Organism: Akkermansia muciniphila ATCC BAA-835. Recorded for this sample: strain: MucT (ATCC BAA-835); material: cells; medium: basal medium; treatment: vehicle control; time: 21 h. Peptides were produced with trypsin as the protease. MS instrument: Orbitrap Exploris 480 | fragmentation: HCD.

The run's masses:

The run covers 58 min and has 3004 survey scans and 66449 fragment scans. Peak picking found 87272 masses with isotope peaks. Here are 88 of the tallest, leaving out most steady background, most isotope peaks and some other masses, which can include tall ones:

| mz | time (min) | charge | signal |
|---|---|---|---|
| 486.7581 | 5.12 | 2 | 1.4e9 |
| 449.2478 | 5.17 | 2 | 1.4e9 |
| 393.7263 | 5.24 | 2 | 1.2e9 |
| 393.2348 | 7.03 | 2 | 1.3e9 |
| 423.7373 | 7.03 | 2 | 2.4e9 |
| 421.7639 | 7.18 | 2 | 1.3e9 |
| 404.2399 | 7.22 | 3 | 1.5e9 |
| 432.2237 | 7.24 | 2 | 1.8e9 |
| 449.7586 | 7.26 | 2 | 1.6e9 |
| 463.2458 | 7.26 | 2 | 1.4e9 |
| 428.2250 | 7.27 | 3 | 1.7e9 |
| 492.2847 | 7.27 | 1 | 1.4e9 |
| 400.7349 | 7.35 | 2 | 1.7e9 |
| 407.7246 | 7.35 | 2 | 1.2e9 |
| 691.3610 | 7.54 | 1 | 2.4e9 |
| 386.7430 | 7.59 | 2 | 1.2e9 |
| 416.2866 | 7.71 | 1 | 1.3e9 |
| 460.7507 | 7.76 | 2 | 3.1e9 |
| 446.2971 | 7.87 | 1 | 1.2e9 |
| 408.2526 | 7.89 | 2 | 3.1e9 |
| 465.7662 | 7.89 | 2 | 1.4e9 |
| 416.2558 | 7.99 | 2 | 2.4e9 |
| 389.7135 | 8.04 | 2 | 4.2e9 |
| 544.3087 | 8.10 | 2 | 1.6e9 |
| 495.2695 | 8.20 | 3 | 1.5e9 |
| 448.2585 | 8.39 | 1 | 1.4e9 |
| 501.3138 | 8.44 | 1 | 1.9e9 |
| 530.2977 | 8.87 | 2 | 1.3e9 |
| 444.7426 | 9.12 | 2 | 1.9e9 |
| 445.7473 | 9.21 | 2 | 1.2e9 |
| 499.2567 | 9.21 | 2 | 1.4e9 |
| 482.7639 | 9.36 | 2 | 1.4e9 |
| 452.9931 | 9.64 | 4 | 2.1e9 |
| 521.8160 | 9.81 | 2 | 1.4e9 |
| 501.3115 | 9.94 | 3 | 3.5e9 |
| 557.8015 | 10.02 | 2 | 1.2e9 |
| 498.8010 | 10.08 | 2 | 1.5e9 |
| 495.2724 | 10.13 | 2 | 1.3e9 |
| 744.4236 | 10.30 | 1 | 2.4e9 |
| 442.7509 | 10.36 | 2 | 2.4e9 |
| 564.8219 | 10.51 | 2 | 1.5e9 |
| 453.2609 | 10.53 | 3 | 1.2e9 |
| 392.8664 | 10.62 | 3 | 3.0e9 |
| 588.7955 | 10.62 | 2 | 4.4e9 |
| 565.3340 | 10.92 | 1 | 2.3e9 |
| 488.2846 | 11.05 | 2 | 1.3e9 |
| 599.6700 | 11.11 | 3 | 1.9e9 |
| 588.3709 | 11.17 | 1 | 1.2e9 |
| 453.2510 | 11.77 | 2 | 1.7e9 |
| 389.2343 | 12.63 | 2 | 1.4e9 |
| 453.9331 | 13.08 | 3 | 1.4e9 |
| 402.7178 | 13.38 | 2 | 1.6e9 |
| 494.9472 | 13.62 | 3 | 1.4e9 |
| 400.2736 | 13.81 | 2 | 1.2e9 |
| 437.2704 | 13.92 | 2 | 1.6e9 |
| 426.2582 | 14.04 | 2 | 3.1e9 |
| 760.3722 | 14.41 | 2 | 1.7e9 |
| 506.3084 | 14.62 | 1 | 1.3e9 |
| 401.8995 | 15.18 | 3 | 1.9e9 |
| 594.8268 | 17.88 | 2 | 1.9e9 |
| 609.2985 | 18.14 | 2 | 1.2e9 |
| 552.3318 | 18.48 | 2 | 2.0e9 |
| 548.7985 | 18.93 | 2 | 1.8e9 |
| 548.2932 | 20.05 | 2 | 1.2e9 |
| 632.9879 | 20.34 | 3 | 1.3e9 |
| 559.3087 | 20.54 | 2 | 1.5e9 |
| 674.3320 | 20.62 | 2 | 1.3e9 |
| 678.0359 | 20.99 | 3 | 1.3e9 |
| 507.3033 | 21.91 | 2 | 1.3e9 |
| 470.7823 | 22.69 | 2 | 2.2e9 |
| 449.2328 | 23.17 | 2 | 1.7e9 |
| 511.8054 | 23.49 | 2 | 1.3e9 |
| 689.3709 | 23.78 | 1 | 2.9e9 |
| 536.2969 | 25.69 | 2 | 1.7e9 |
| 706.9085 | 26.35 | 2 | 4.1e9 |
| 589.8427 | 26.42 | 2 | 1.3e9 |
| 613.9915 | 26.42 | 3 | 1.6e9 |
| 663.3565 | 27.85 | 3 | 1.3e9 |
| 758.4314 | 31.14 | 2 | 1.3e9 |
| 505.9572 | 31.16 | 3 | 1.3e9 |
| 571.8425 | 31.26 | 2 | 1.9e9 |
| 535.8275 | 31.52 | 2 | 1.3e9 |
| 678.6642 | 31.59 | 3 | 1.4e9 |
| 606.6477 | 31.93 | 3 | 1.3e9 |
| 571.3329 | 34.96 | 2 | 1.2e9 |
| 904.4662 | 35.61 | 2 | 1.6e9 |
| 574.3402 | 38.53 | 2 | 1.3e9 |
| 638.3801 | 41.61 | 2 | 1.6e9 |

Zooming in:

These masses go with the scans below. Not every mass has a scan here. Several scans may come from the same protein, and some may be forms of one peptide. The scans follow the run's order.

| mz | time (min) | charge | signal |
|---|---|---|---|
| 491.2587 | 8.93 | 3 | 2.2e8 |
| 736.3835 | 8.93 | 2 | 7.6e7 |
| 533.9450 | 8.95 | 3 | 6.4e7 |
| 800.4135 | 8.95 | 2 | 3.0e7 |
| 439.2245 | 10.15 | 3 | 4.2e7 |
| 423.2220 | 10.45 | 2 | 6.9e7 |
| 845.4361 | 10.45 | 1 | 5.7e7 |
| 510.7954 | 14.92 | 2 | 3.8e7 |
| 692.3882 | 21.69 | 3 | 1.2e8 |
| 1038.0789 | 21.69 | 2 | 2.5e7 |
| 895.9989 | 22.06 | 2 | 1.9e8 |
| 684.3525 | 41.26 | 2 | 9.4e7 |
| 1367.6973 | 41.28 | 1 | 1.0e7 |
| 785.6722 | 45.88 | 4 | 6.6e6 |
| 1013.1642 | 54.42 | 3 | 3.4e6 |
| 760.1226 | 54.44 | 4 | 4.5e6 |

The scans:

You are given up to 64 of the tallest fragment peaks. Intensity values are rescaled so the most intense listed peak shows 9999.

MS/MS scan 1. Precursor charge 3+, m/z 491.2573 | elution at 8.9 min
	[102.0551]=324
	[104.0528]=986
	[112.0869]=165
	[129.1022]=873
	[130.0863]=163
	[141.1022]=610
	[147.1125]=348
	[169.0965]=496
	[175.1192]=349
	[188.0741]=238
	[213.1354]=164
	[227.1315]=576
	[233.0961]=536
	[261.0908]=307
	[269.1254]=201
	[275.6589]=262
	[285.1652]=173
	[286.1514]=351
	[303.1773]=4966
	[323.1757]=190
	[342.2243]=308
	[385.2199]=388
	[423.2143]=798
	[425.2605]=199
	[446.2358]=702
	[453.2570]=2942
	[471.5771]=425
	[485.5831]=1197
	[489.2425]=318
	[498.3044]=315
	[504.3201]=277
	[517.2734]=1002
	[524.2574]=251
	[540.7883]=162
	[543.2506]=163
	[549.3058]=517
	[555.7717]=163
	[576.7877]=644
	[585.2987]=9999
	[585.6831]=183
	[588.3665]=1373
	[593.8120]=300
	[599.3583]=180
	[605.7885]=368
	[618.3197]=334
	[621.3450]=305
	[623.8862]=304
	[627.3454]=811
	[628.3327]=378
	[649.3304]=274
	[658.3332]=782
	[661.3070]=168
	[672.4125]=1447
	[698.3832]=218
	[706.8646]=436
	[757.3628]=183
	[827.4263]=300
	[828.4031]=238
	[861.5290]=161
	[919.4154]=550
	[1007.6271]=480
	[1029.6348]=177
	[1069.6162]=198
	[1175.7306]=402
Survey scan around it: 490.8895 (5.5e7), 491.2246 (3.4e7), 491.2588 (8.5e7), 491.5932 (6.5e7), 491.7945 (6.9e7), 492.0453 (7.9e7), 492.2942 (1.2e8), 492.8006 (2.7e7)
Call: REVIEAERADQR
Est. probability: 0.99
Peak identities:
y1	175.1192
y2	303.1773
y4	489.2425
y5²⁺	323.1757
y7²⁺	423.2143
y10²⁺	593.8120
y11²⁺	658.3332
b2	286.1514
b3	385.2199
b4	498.3044
b5	627.3454
b6	698.3832
b7	827.4263
b10²⁺	585.2987
b11²⁺	649.3304
y2-H2O	285.1652
y6-NH3	757.3628
y7-NH3	828.4031
b2-NH3	269.1254
b10-NH3²⁺	576.7877
prec-NH3³⁺	485.5831
E immonium	102.0551
R-NH3 immonium	112.0869
Looks chimeric with: MEYKDDATAGNGAK, 3+, precursor 490.89. Ions: y1 147.1125, b2 261.0908, y5 446.2358, y6 517.2734, y7 618.3197, y10 919.4154

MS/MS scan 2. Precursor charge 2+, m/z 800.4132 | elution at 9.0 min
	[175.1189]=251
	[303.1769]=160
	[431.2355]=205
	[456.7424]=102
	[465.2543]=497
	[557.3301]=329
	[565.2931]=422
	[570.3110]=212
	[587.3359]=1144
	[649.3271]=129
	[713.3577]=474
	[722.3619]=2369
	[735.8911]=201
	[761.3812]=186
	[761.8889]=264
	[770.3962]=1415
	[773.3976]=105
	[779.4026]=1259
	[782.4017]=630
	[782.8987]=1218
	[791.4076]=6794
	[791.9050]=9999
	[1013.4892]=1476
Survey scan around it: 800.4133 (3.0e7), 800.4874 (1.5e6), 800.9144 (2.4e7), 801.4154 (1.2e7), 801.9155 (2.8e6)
Call: EVIEAERADQRQR
Est. probability: 0.99
Peak identities:
y1	175.1189
y2	303.1769
y4	587.3359
y6	773.3976
y7²⁺	465.2543
y9²⁺	565.2931
y12²⁺	735.8911
b9	1013.4892
b11²⁺	649.3271
b12²⁺	713.3577
y4-NH3	570.3110
y7-NH3²⁺	456.7424
prec-H2O²⁺	791.4076
prec-NH3²⁺	791.9050

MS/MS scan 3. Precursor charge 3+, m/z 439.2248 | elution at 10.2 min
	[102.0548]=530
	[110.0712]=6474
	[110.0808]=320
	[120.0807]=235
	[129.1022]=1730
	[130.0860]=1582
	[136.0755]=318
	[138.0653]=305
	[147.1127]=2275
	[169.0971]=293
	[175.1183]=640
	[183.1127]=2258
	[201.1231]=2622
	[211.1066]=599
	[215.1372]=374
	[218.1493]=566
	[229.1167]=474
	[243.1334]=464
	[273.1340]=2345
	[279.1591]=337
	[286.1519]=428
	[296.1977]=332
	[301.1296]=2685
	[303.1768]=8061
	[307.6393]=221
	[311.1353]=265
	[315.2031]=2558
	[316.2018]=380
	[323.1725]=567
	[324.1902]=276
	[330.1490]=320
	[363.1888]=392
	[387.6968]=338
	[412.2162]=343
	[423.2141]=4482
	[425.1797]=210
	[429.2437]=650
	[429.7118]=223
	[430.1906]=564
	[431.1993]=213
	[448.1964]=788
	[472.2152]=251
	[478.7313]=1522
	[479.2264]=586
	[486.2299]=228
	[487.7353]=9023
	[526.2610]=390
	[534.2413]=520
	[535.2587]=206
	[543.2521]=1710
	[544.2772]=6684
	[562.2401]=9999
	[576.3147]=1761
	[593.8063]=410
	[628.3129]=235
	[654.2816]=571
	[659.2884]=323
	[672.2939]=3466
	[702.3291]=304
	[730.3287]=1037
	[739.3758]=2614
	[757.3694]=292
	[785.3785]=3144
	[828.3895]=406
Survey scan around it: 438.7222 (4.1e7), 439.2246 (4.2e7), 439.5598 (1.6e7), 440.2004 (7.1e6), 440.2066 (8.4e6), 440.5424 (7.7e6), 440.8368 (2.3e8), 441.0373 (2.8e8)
Against scan 1, the neutral mass is about 156.10 Da lighter. The peaks in common include that scan's y1, y2, y5²⁺, y7²⁺ and y10²⁺. Moved by the same mass: scan 1's b3 to 229.1167 (b2 here).
Call: EVIEAERADQR
Est. probability: 0.99
Peak identities:
y1	175.1183
y2	303.1768
y5²⁺	323.1725
y6²⁺	387.6968
y7²⁺	423.2141
y8²⁺	487.7353
y9²⁺	544.2772
y9³⁺	363.1888
y10²⁺	593.8063
b2	229.1167
y2-NH3	286.1519
y4-NH3	472.2152
y5-NH3	628.3129
y7-NH3	828.3895
y8-H2O²⁺	478.7313
y8-NH3²⁺	479.2264
b2-H2O	211.1066
b3-H2O	324.1902
a1	102.0548
a2	201.1231
internal-IE-CO	215.1372
internal-IE	243.1334
internal-EAER	486.2299

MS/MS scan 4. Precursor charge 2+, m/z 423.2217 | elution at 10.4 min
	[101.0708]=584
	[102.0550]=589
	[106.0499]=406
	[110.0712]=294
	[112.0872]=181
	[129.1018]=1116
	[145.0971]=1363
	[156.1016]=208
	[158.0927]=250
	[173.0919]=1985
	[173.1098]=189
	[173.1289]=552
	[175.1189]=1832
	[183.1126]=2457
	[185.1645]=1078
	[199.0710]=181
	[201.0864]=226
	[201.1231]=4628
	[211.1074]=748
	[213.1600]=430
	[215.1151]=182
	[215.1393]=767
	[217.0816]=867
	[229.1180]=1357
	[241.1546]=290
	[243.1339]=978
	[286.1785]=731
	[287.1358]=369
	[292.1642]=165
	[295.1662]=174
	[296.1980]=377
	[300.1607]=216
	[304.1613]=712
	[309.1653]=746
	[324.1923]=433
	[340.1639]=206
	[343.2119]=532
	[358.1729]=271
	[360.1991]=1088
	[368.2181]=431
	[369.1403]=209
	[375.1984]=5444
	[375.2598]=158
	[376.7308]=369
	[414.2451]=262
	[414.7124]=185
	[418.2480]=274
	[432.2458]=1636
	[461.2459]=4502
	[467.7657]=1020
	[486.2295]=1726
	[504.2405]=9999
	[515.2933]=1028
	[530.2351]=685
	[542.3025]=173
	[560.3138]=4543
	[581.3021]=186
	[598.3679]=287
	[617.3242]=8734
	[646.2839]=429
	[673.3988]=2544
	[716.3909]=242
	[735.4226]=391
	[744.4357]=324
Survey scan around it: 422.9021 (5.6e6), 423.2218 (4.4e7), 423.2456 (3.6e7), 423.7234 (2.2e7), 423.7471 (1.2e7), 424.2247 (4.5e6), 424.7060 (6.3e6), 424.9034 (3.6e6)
Relative to scan 3, the neutral mass is about 470.22 Da lighter. The peaks in common include scan 3's b2 and y1. Moved by the same mass, divided by the ion's charge: that scan's y9²⁺ to 309.1653 (y5²⁺ here).
Call: EVIEAER
Est. probability: 0.99
Peak identities:
y1	175.1189
y2	304.1613
y3	375.1984
y4	504.2405
y5	617.3242
y5²⁺	309.1653
y6	716.3909
b2	229.1180
y1-NH3	158.0927
y2-NH3	287.1358
y3-NH3	358.1729
y4-H2O	486.2295
y5-H2O²⁺	300.1607
b2-H2O	211.1074
b3-H2O	324.1923
a1	102.0550
a2	201.1231
prec-NH3²⁺	414.7124
internal-VI-CO	185.1645
internal-EA	201.0864
internal-VI	213.1600
internal-IE-CO	215.1393
internal-IE	243.1339
R-NH3 immonium	112.0872
Looks chimeric with: TAIVTGAGR, 2+, precursor 423.24. Ions: b2 173.0919, y4 360.1991, y5 461.2459, y6 560.3138, y7 673.3988, y8 744.4357

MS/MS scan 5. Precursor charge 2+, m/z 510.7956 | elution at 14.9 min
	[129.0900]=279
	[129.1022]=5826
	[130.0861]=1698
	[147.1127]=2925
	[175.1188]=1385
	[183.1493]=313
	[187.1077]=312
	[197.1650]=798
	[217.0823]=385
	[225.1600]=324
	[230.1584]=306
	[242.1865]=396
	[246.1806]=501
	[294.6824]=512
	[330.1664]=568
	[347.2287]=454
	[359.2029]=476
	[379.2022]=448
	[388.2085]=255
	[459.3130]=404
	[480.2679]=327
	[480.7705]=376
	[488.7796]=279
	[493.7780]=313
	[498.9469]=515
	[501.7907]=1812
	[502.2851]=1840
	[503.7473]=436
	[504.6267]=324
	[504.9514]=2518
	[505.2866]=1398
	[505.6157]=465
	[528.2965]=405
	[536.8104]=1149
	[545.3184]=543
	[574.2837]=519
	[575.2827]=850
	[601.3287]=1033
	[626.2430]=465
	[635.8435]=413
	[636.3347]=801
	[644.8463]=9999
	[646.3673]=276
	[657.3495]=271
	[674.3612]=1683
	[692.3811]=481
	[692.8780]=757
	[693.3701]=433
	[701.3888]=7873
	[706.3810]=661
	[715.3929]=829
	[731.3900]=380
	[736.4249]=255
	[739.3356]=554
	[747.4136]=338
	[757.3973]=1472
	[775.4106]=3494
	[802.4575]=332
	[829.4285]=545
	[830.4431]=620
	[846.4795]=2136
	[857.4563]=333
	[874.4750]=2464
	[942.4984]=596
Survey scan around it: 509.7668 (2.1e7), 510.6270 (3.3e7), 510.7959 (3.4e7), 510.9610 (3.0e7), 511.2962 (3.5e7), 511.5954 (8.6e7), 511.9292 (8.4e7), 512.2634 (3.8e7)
Call: QRFLETVK
Est. probability: 0.99
Peak identities:
y1	147.1127
y2	246.1806
y3	347.2287
y6	736.4249
b4	545.3184
b5	674.3612
b6	775.4106
b6²⁺	388.2085
b7	874.4750
y1-H2O	129.1022
y1-NH3	130.0861
b4-NH3	528.2965
b6-H2O	757.3973
b6-H2O²⁺	379.2022
b7-NH3	857.4563
a5	646.3673
a6	747.4136
a7	846.4795
prec-H2O²⁺	501.7907
prec-NH3²⁺	502.2851
internal-ETV	330.1664

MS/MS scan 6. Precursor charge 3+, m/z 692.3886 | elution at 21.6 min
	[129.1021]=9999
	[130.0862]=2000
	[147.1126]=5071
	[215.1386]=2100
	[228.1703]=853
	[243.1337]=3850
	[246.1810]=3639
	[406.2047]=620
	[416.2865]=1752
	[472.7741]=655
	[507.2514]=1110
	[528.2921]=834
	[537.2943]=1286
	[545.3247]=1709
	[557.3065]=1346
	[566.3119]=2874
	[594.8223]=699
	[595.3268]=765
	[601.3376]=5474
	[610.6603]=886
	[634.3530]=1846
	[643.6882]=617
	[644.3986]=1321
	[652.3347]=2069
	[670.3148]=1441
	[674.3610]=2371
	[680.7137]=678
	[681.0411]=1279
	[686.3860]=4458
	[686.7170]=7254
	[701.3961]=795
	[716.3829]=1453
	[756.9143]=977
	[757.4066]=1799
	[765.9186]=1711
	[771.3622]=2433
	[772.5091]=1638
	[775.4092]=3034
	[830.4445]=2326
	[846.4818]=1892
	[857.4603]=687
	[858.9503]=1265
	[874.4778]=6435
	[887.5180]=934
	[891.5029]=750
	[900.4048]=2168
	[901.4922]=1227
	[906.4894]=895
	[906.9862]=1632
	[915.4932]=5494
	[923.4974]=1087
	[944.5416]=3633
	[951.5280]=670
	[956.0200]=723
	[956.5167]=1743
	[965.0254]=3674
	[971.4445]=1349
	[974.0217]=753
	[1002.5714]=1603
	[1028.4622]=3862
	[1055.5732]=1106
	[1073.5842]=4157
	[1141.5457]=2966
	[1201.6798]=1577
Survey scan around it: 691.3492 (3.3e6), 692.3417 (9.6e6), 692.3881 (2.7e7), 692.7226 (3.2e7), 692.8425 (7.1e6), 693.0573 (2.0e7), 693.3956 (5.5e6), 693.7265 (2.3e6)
Call: QRFLETVKEGDKVEGIVK
Est. probability: 0.50
Could also be: QRFLETVKEGDKVEGLVK (0.50)
Leucine and isoleucine cannot be told apart here.
Peak identities (best match):
y1	147.1126
y2	246.1810
y4	416.2865
y6	644.3986
y8	887.5180
y9	944.5416
y9²⁺	472.7741
y10	1073.5842
y10²⁺	537.2943
y11	1201.6798
y11²⁺	601.3376
y13²⁺	701.3961
b4	545.3247
b5	674.3610
b6	775.4092
b7	874.4778
b8	1002.5714
b9²⁺	566.3119
b10²⁺	594.8223
b11²⁺	652.3347
b12²⁺	716.3829
b13²⁺	765.9186
b14²⁺	830.4445
b15²⁺	858.9503
b16²⁺	915.4932
b17²⁺	965.0254
y1-H2O	129.1021
y1-NH3	130.0862
y2-H2O	228.1703
y10-H2O	1055.5732
b4-NH3	528.2921
b9-H2O²⁺	557.3065
b13-H2O²⁺	756.9143
b16-H2O²⁺	906.4894
b16-NH3²⁺	906.9862
b17-H2O²⁺	956.0200
b17-NH3²⁺	956.5167
a7	846.4818
prec-H2O³⁺	686.3860
prec-NH3³⁺	686.7170
b10²⁺ 13C	595.3268
Looks chimeric with: IELGAETYTGSSR, 2+, precursor 692.34. Ions: b2 243.1337, y4 406.2047, y5 507.2514, y6 670.3148, y7 771.3622, y8 900.4048, y9 971.4445, y10 1028.4622, y11 1141.5457

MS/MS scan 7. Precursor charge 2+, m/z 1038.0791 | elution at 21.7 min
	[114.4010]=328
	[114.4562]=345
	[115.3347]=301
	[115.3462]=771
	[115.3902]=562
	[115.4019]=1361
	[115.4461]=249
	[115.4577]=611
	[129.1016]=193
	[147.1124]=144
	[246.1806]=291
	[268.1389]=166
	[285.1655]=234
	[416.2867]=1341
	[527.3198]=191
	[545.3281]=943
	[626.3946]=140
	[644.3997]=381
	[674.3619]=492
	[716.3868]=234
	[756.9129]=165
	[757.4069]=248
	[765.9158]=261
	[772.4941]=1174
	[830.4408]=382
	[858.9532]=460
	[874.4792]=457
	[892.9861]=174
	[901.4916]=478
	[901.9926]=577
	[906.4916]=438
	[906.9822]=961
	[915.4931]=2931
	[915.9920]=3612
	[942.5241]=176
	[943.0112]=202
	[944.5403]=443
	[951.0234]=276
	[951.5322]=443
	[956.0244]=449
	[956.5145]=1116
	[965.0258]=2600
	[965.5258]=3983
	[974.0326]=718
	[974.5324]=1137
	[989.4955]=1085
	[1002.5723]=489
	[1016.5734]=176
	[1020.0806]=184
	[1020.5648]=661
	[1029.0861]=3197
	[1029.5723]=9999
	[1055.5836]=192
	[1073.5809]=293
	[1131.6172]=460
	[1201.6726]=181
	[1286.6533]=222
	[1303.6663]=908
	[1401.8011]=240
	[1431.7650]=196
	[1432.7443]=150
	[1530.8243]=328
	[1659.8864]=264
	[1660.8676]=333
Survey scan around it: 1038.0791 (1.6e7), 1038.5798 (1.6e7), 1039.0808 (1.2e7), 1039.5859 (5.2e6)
Call: QRFLETVKEGDKVEGIVK
Est. probability: 0.50
Could also be: QRFLETVKEGDKVEGLVK (0.50)
Leucine and isoleucine cannot be told apart here.
Peak identities (best match):
y1	147.1124
y2	246.1806
y4	416.2867
y6	644.3997
y7	772.4941
y9	944.5403
y10	1073.5809
y11	1201.6726
y13	1401.8011
y17²⁺	974.0326
b2	285.1655
b4	545.3281
b5	674.3619
b7	874.4792
b8	1002.5723
b9	1131.6172
b11	1303.6663
b12	1431.7650
b12²⁺	716.3868
b13	1530.8243
b13²⁺	765.9158
b14	1659.8864
b14²⁺	830.4408
b15²⁺	858.9532
b16²⁺	915.4931
b17²⁺	965.0258
y1-H2O	129.1016
y5-H2O	527.3198
y6-H2O	626.3946
y10-H2O	1055.5836
y17-NH3²⁺	965.5258
b2-NH3	268.1389
b6-H2O	757.4069
b11-NH3	1286.6533
b13-H2O²⁺	756.9129
b16-H2O²⁺	906.4916
b16-NH3²⁺	906.9822
b17-H2O²⁺	956.0244
b17-NH3²⁺	956.5145
prec-H2O²⁺	1029.0861
prec-NH3²⁺	1029.5723
b16²⁺ 13C	915.9920
y17²⁺ 13C	974.5324

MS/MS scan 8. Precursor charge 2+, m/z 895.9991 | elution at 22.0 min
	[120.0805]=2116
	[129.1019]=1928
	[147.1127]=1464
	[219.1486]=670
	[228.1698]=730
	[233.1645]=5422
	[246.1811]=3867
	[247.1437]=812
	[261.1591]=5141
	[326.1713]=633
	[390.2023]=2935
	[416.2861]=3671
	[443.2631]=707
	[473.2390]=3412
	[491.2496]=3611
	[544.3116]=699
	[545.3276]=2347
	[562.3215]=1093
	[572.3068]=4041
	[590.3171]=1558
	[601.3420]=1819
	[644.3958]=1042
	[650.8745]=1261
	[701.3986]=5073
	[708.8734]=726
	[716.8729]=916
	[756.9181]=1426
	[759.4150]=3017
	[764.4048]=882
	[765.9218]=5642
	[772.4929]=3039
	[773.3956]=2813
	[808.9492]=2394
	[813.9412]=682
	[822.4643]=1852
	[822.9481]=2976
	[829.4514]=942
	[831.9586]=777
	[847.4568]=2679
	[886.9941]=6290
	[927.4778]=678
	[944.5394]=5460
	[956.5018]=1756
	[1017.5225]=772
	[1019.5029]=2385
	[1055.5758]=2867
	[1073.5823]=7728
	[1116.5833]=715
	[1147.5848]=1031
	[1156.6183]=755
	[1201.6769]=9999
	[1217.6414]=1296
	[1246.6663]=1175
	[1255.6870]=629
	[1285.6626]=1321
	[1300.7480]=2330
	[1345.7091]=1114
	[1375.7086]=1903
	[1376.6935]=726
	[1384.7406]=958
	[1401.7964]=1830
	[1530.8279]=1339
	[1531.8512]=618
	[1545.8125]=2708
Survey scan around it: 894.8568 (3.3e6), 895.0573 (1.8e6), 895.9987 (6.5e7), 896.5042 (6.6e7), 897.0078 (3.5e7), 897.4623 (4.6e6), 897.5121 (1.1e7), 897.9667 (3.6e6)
Call: FLETVKEGDKVEGIVK
Est. probability: 0.50
Could also be: FLETVKEGDKVEGLVK (0.50)
Leucine and isoleucine cannot be told apart here.
Peak identities (best match):
y1	147.1127
y2	246.1811
y4	416.2861
y5	545.3276
y6	644.3958
y7	772.4929
y9	944.5394
y10	1073.5823
y11	1201.6769
y11²⁺	601.3420
y12	1300.7480
y12²⁺	650.8745
y13	1401.7964
y13²⁺	701.3986
y14	1530.8279
y14²⁺	765.9218
y15²⁺	822.4643
b2	261.1591
b3	390.2023
b4	491.2496
b5	590.3171
b7	847.4568
b9	1019.5029
b11	1246.6663
b12	1375.7086
b13²⁺	716.8729
b14	1545.8125
b15²⁺	822.9481
y1-H2O	129.1019
y2-H2O	228.1698
y10-H2O	1055.5758
y14-H2O²⁺	756.9181
b4-H2O	473.2390
b5-H2O	572.3068
b7-H2O	829.4514
b14-H2O²⁺	764.4048
b15-H2O²⁺	813.9412
a2	233.1645
a5	562.3215
prec-H2O²⁺	886.9941
F immonium	120.0805

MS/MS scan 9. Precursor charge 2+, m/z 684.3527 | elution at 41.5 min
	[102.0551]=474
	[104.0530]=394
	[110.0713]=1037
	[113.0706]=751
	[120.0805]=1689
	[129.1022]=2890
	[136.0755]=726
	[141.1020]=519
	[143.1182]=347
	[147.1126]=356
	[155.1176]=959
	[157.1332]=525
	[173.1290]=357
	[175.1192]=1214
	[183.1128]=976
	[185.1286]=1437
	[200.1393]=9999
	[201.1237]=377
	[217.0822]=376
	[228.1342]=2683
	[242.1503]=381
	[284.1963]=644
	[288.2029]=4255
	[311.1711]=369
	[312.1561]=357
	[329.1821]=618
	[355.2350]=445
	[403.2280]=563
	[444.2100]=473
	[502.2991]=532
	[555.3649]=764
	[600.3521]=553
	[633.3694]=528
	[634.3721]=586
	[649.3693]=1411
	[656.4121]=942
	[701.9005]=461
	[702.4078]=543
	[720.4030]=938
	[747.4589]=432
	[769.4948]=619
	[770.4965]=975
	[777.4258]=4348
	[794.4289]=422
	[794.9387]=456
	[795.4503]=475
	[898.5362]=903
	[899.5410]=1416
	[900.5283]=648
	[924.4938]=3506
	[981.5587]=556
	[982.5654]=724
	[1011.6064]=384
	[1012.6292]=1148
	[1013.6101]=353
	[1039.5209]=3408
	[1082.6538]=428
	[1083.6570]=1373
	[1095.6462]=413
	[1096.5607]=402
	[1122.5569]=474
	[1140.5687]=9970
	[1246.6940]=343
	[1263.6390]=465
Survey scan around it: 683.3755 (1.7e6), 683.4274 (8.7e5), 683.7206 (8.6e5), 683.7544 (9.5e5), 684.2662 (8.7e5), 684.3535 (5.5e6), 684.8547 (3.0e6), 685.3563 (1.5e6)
Call: NITDFGAFVDLR
Est. probability: 0.99
Peak identities:
y1	175.1192
y2	288.2029
y3	403.2280
y4	502.2991
y5	649.3693
y6	720.4030
y7	777.4258
y8	924.4938
y9	1039.5209
y10	1140.5687
b2	228.1342
b3	329.1821
b4	444.2100
y10-H2O	1122.5569
b3-H2O	311.1711
b3-NH3	312.1561
a2	200.1393
internal-TD	217.0822
F immonium	120.0805
Looks chimeric with: IAVALELTGPLLR, 2+, precursor 683.43. Ions: b2 185.1286, b3 284.1963, b4 355.2350, y5 555.3649, y6 656.4121, y7 769.4948, y8 898.5362, y10 1082.6538

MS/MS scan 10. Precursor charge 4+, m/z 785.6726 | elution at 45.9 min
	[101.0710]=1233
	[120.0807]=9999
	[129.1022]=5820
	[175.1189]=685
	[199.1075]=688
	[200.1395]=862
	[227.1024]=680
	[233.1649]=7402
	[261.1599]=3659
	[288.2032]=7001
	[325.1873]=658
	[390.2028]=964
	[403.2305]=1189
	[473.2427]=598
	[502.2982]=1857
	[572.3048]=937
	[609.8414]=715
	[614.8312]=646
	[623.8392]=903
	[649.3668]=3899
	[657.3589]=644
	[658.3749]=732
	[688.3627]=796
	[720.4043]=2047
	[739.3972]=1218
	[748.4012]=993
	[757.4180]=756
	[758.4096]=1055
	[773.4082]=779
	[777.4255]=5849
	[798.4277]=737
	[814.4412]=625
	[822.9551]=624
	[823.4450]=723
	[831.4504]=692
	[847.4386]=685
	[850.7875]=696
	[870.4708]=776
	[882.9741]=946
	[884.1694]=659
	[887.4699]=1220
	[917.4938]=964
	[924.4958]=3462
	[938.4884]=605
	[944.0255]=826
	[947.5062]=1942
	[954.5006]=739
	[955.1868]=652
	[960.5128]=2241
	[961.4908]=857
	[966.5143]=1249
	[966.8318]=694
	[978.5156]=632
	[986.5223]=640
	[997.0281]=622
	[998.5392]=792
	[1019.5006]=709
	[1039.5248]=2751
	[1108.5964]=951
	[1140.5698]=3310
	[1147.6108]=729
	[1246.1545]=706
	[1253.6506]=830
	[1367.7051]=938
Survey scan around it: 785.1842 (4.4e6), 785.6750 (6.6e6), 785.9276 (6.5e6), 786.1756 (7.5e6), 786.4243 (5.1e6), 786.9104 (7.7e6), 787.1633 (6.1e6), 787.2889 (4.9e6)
Call: FLETVKEGDKVEGIVKNITDFGAFVDLR
Est. probability: 0.50
Could also be: FLETVKEGDKVEGLVKNITDFGAFVDLR (0.50)
Leucine and isoleucine cannot be told apart here.
Peak identities (best match):
y1	175.1189
y2	288.2032
y3	403.2305
y4	502.2982
y5	649.3668
y5²⁺	325.1873
y6	720.4043
y7	777.4255
y8	924.4958
y9	1039.5248
y10	1140.5698
y11	1253.6506
y12	1367.7051
y13²⁺	748.4012
y16²⁺	882.9741
y17²⁺	947.5062
y18²⁺	997.0281
y23³⁺	850.7875
y25³⁺	917.4938
y26³⁺	960.5128
b2	261.1599
b3	390.2028
b9	1019.5006
b10	1147.6108
b11²⁺	623.8392
b12²⁺	688.3627
b14²⁺	773.4082
b15²⁺	822.9551
b17²⁺	944.0255
b20²⁺	1108.5964
b20³⁺	739.3972
b23²⁺	1246.1545
y17-H2O²⁺	938.4884
b4-H2O	473.2427
b5-H2O	572.3048
b11-H2O²⁺	614.8312
b15-NH3²⁺	814.4412
a2	233.1649
F immonium	120.0807

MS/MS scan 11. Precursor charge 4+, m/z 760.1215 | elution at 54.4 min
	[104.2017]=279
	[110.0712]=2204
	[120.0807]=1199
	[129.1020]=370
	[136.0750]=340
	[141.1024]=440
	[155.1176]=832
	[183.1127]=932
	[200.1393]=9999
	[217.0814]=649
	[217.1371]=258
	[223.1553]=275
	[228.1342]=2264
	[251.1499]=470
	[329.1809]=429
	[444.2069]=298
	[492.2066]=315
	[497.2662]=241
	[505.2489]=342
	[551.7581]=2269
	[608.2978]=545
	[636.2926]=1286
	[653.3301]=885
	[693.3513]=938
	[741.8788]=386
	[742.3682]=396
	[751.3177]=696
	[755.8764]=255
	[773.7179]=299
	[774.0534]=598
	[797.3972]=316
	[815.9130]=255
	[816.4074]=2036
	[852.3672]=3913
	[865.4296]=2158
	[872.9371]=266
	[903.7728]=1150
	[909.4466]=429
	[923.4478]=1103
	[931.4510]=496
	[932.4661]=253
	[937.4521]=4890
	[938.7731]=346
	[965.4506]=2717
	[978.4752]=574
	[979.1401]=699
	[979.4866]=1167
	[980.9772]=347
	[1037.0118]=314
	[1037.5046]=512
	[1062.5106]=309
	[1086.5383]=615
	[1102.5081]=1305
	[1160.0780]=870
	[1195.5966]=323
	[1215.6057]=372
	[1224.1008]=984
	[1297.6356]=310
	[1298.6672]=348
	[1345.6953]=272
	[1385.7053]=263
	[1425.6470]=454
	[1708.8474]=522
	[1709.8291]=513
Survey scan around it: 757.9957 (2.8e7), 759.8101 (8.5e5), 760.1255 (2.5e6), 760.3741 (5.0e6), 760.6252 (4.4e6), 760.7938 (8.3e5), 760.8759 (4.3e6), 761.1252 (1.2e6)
Compared with scan 9, this peptide measures about 1669.77 Da heavier. Shared peaks include that scan's b2, b3 and b4.
Call: NITDFGAFVDLRGMDGLLHITDMSWGR
Est. probability: 0.99
Peak identities:
y4	505.2489
y5	636.2926
y6	751.3177
y7	852.3672
y8	965.4506
y9	1102.5081
y9²⁺	551.7581
y10	1215.6057
y10²⁺	608.2978
y12	1385.7053
y12²⁺	693.3513
y17²⁺	979.4866
y17³⁺	653.3301
y19²⁺	1086.5383
y20²⁺	1160.0780
y20³⁺	773.7179
y21²⁺	1195.5966
y21³⁺	797.3972
y22²⁺	1224.1008
y22³⁺	816.4074
y23²⁺	1297.6356
y23³⁺	865.4296
y24³⁺	903.7728
y25³⁺	937.4521
b2	228.1342
b3	329.1809
b4	444.2069
b19²⁺	1037.0118
y13-NH3²⁺	742.3682
a2	200.1393
prec-NH3⁴⁺	755.8764
internal-TD	217.0814
internal-LH-CO	223.1553
internal-LH	251.1499
H immonium	110.0712
F immonium	120.0807
y20³⁺ 13C	774.0534
b19²⁺ 13C	1037.5046

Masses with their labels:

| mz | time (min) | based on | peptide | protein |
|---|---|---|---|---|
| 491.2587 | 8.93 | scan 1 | REVIEAERADQR | 30S ribosomal protein S1 (B2UME1) |
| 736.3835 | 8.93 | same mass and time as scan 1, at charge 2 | REVIEAERADQR | 30S ribosomal protein S1 (B2UME1) |
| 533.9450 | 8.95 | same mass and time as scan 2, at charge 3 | EVIEAERADQRQR | 30S ribosomal protein S1 (B2UME1) |
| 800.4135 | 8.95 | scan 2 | EVIEAERADQRQR | 30S ribosomal protein S1 (B2UME1) |
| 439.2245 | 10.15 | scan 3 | EVIEAERADQR | 30S ribosomal protein S1 (B2UME1) |
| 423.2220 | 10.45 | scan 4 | EVIEAER | 30S ribosomal protein S1 (B2UME1) |
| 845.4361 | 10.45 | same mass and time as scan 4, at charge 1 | EVIEAER | 30S ribosomal protein S1 (B2UME1) |
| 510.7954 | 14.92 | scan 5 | QRFLETVK | 30S ribosomal protein S1 (B2UME1) |
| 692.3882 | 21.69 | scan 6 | QRFLETVKEGDKVEGIVK (I or L uncertain) | 30S ribosomal protein S1 (B2UME1) |
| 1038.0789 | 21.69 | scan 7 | QRFLETVKEGDKVEGIVK (I or L uncertain) | 30S ribosomal protein S1 (B2UME1) |
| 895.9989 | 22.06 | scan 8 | FLETVKEGDKVEGIVK (I or L uncertain) | 30S ribosomal protein S1 (B2UME1) |
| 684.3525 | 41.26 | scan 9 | NITDFGAFVDLR | 30S ribosomal protein S1 (B2UME1) |
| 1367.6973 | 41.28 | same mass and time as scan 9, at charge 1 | NITDFGAFVDLR | 30S ribosomal protein S1 (B2UME1) |
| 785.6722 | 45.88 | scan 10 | FLETVKEGDKVEGIVKNITDFGAFVDLR (I or L uncertain) | 30S ribosomal protein S1 (B2UME1) |
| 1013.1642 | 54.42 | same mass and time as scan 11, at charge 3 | NITDFGAFVDLRGMDGLLHITDMSWGR | 30S ribosomal protein S1 (B2UME1) |
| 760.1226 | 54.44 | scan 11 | NITDFGAFVDLRGMDGLLHITDMSWGR | 30S ribosomal protein S1 (B2UME1) |

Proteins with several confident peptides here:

- Scans 1, 2, 3, 4, 5, 6, 7, 8, 9, 10 and 11: 10 peptides of 30S ribosomal protein S1 (Amuc_0247, B2UME1). These scans cover residues 165-221 of its 562 residues.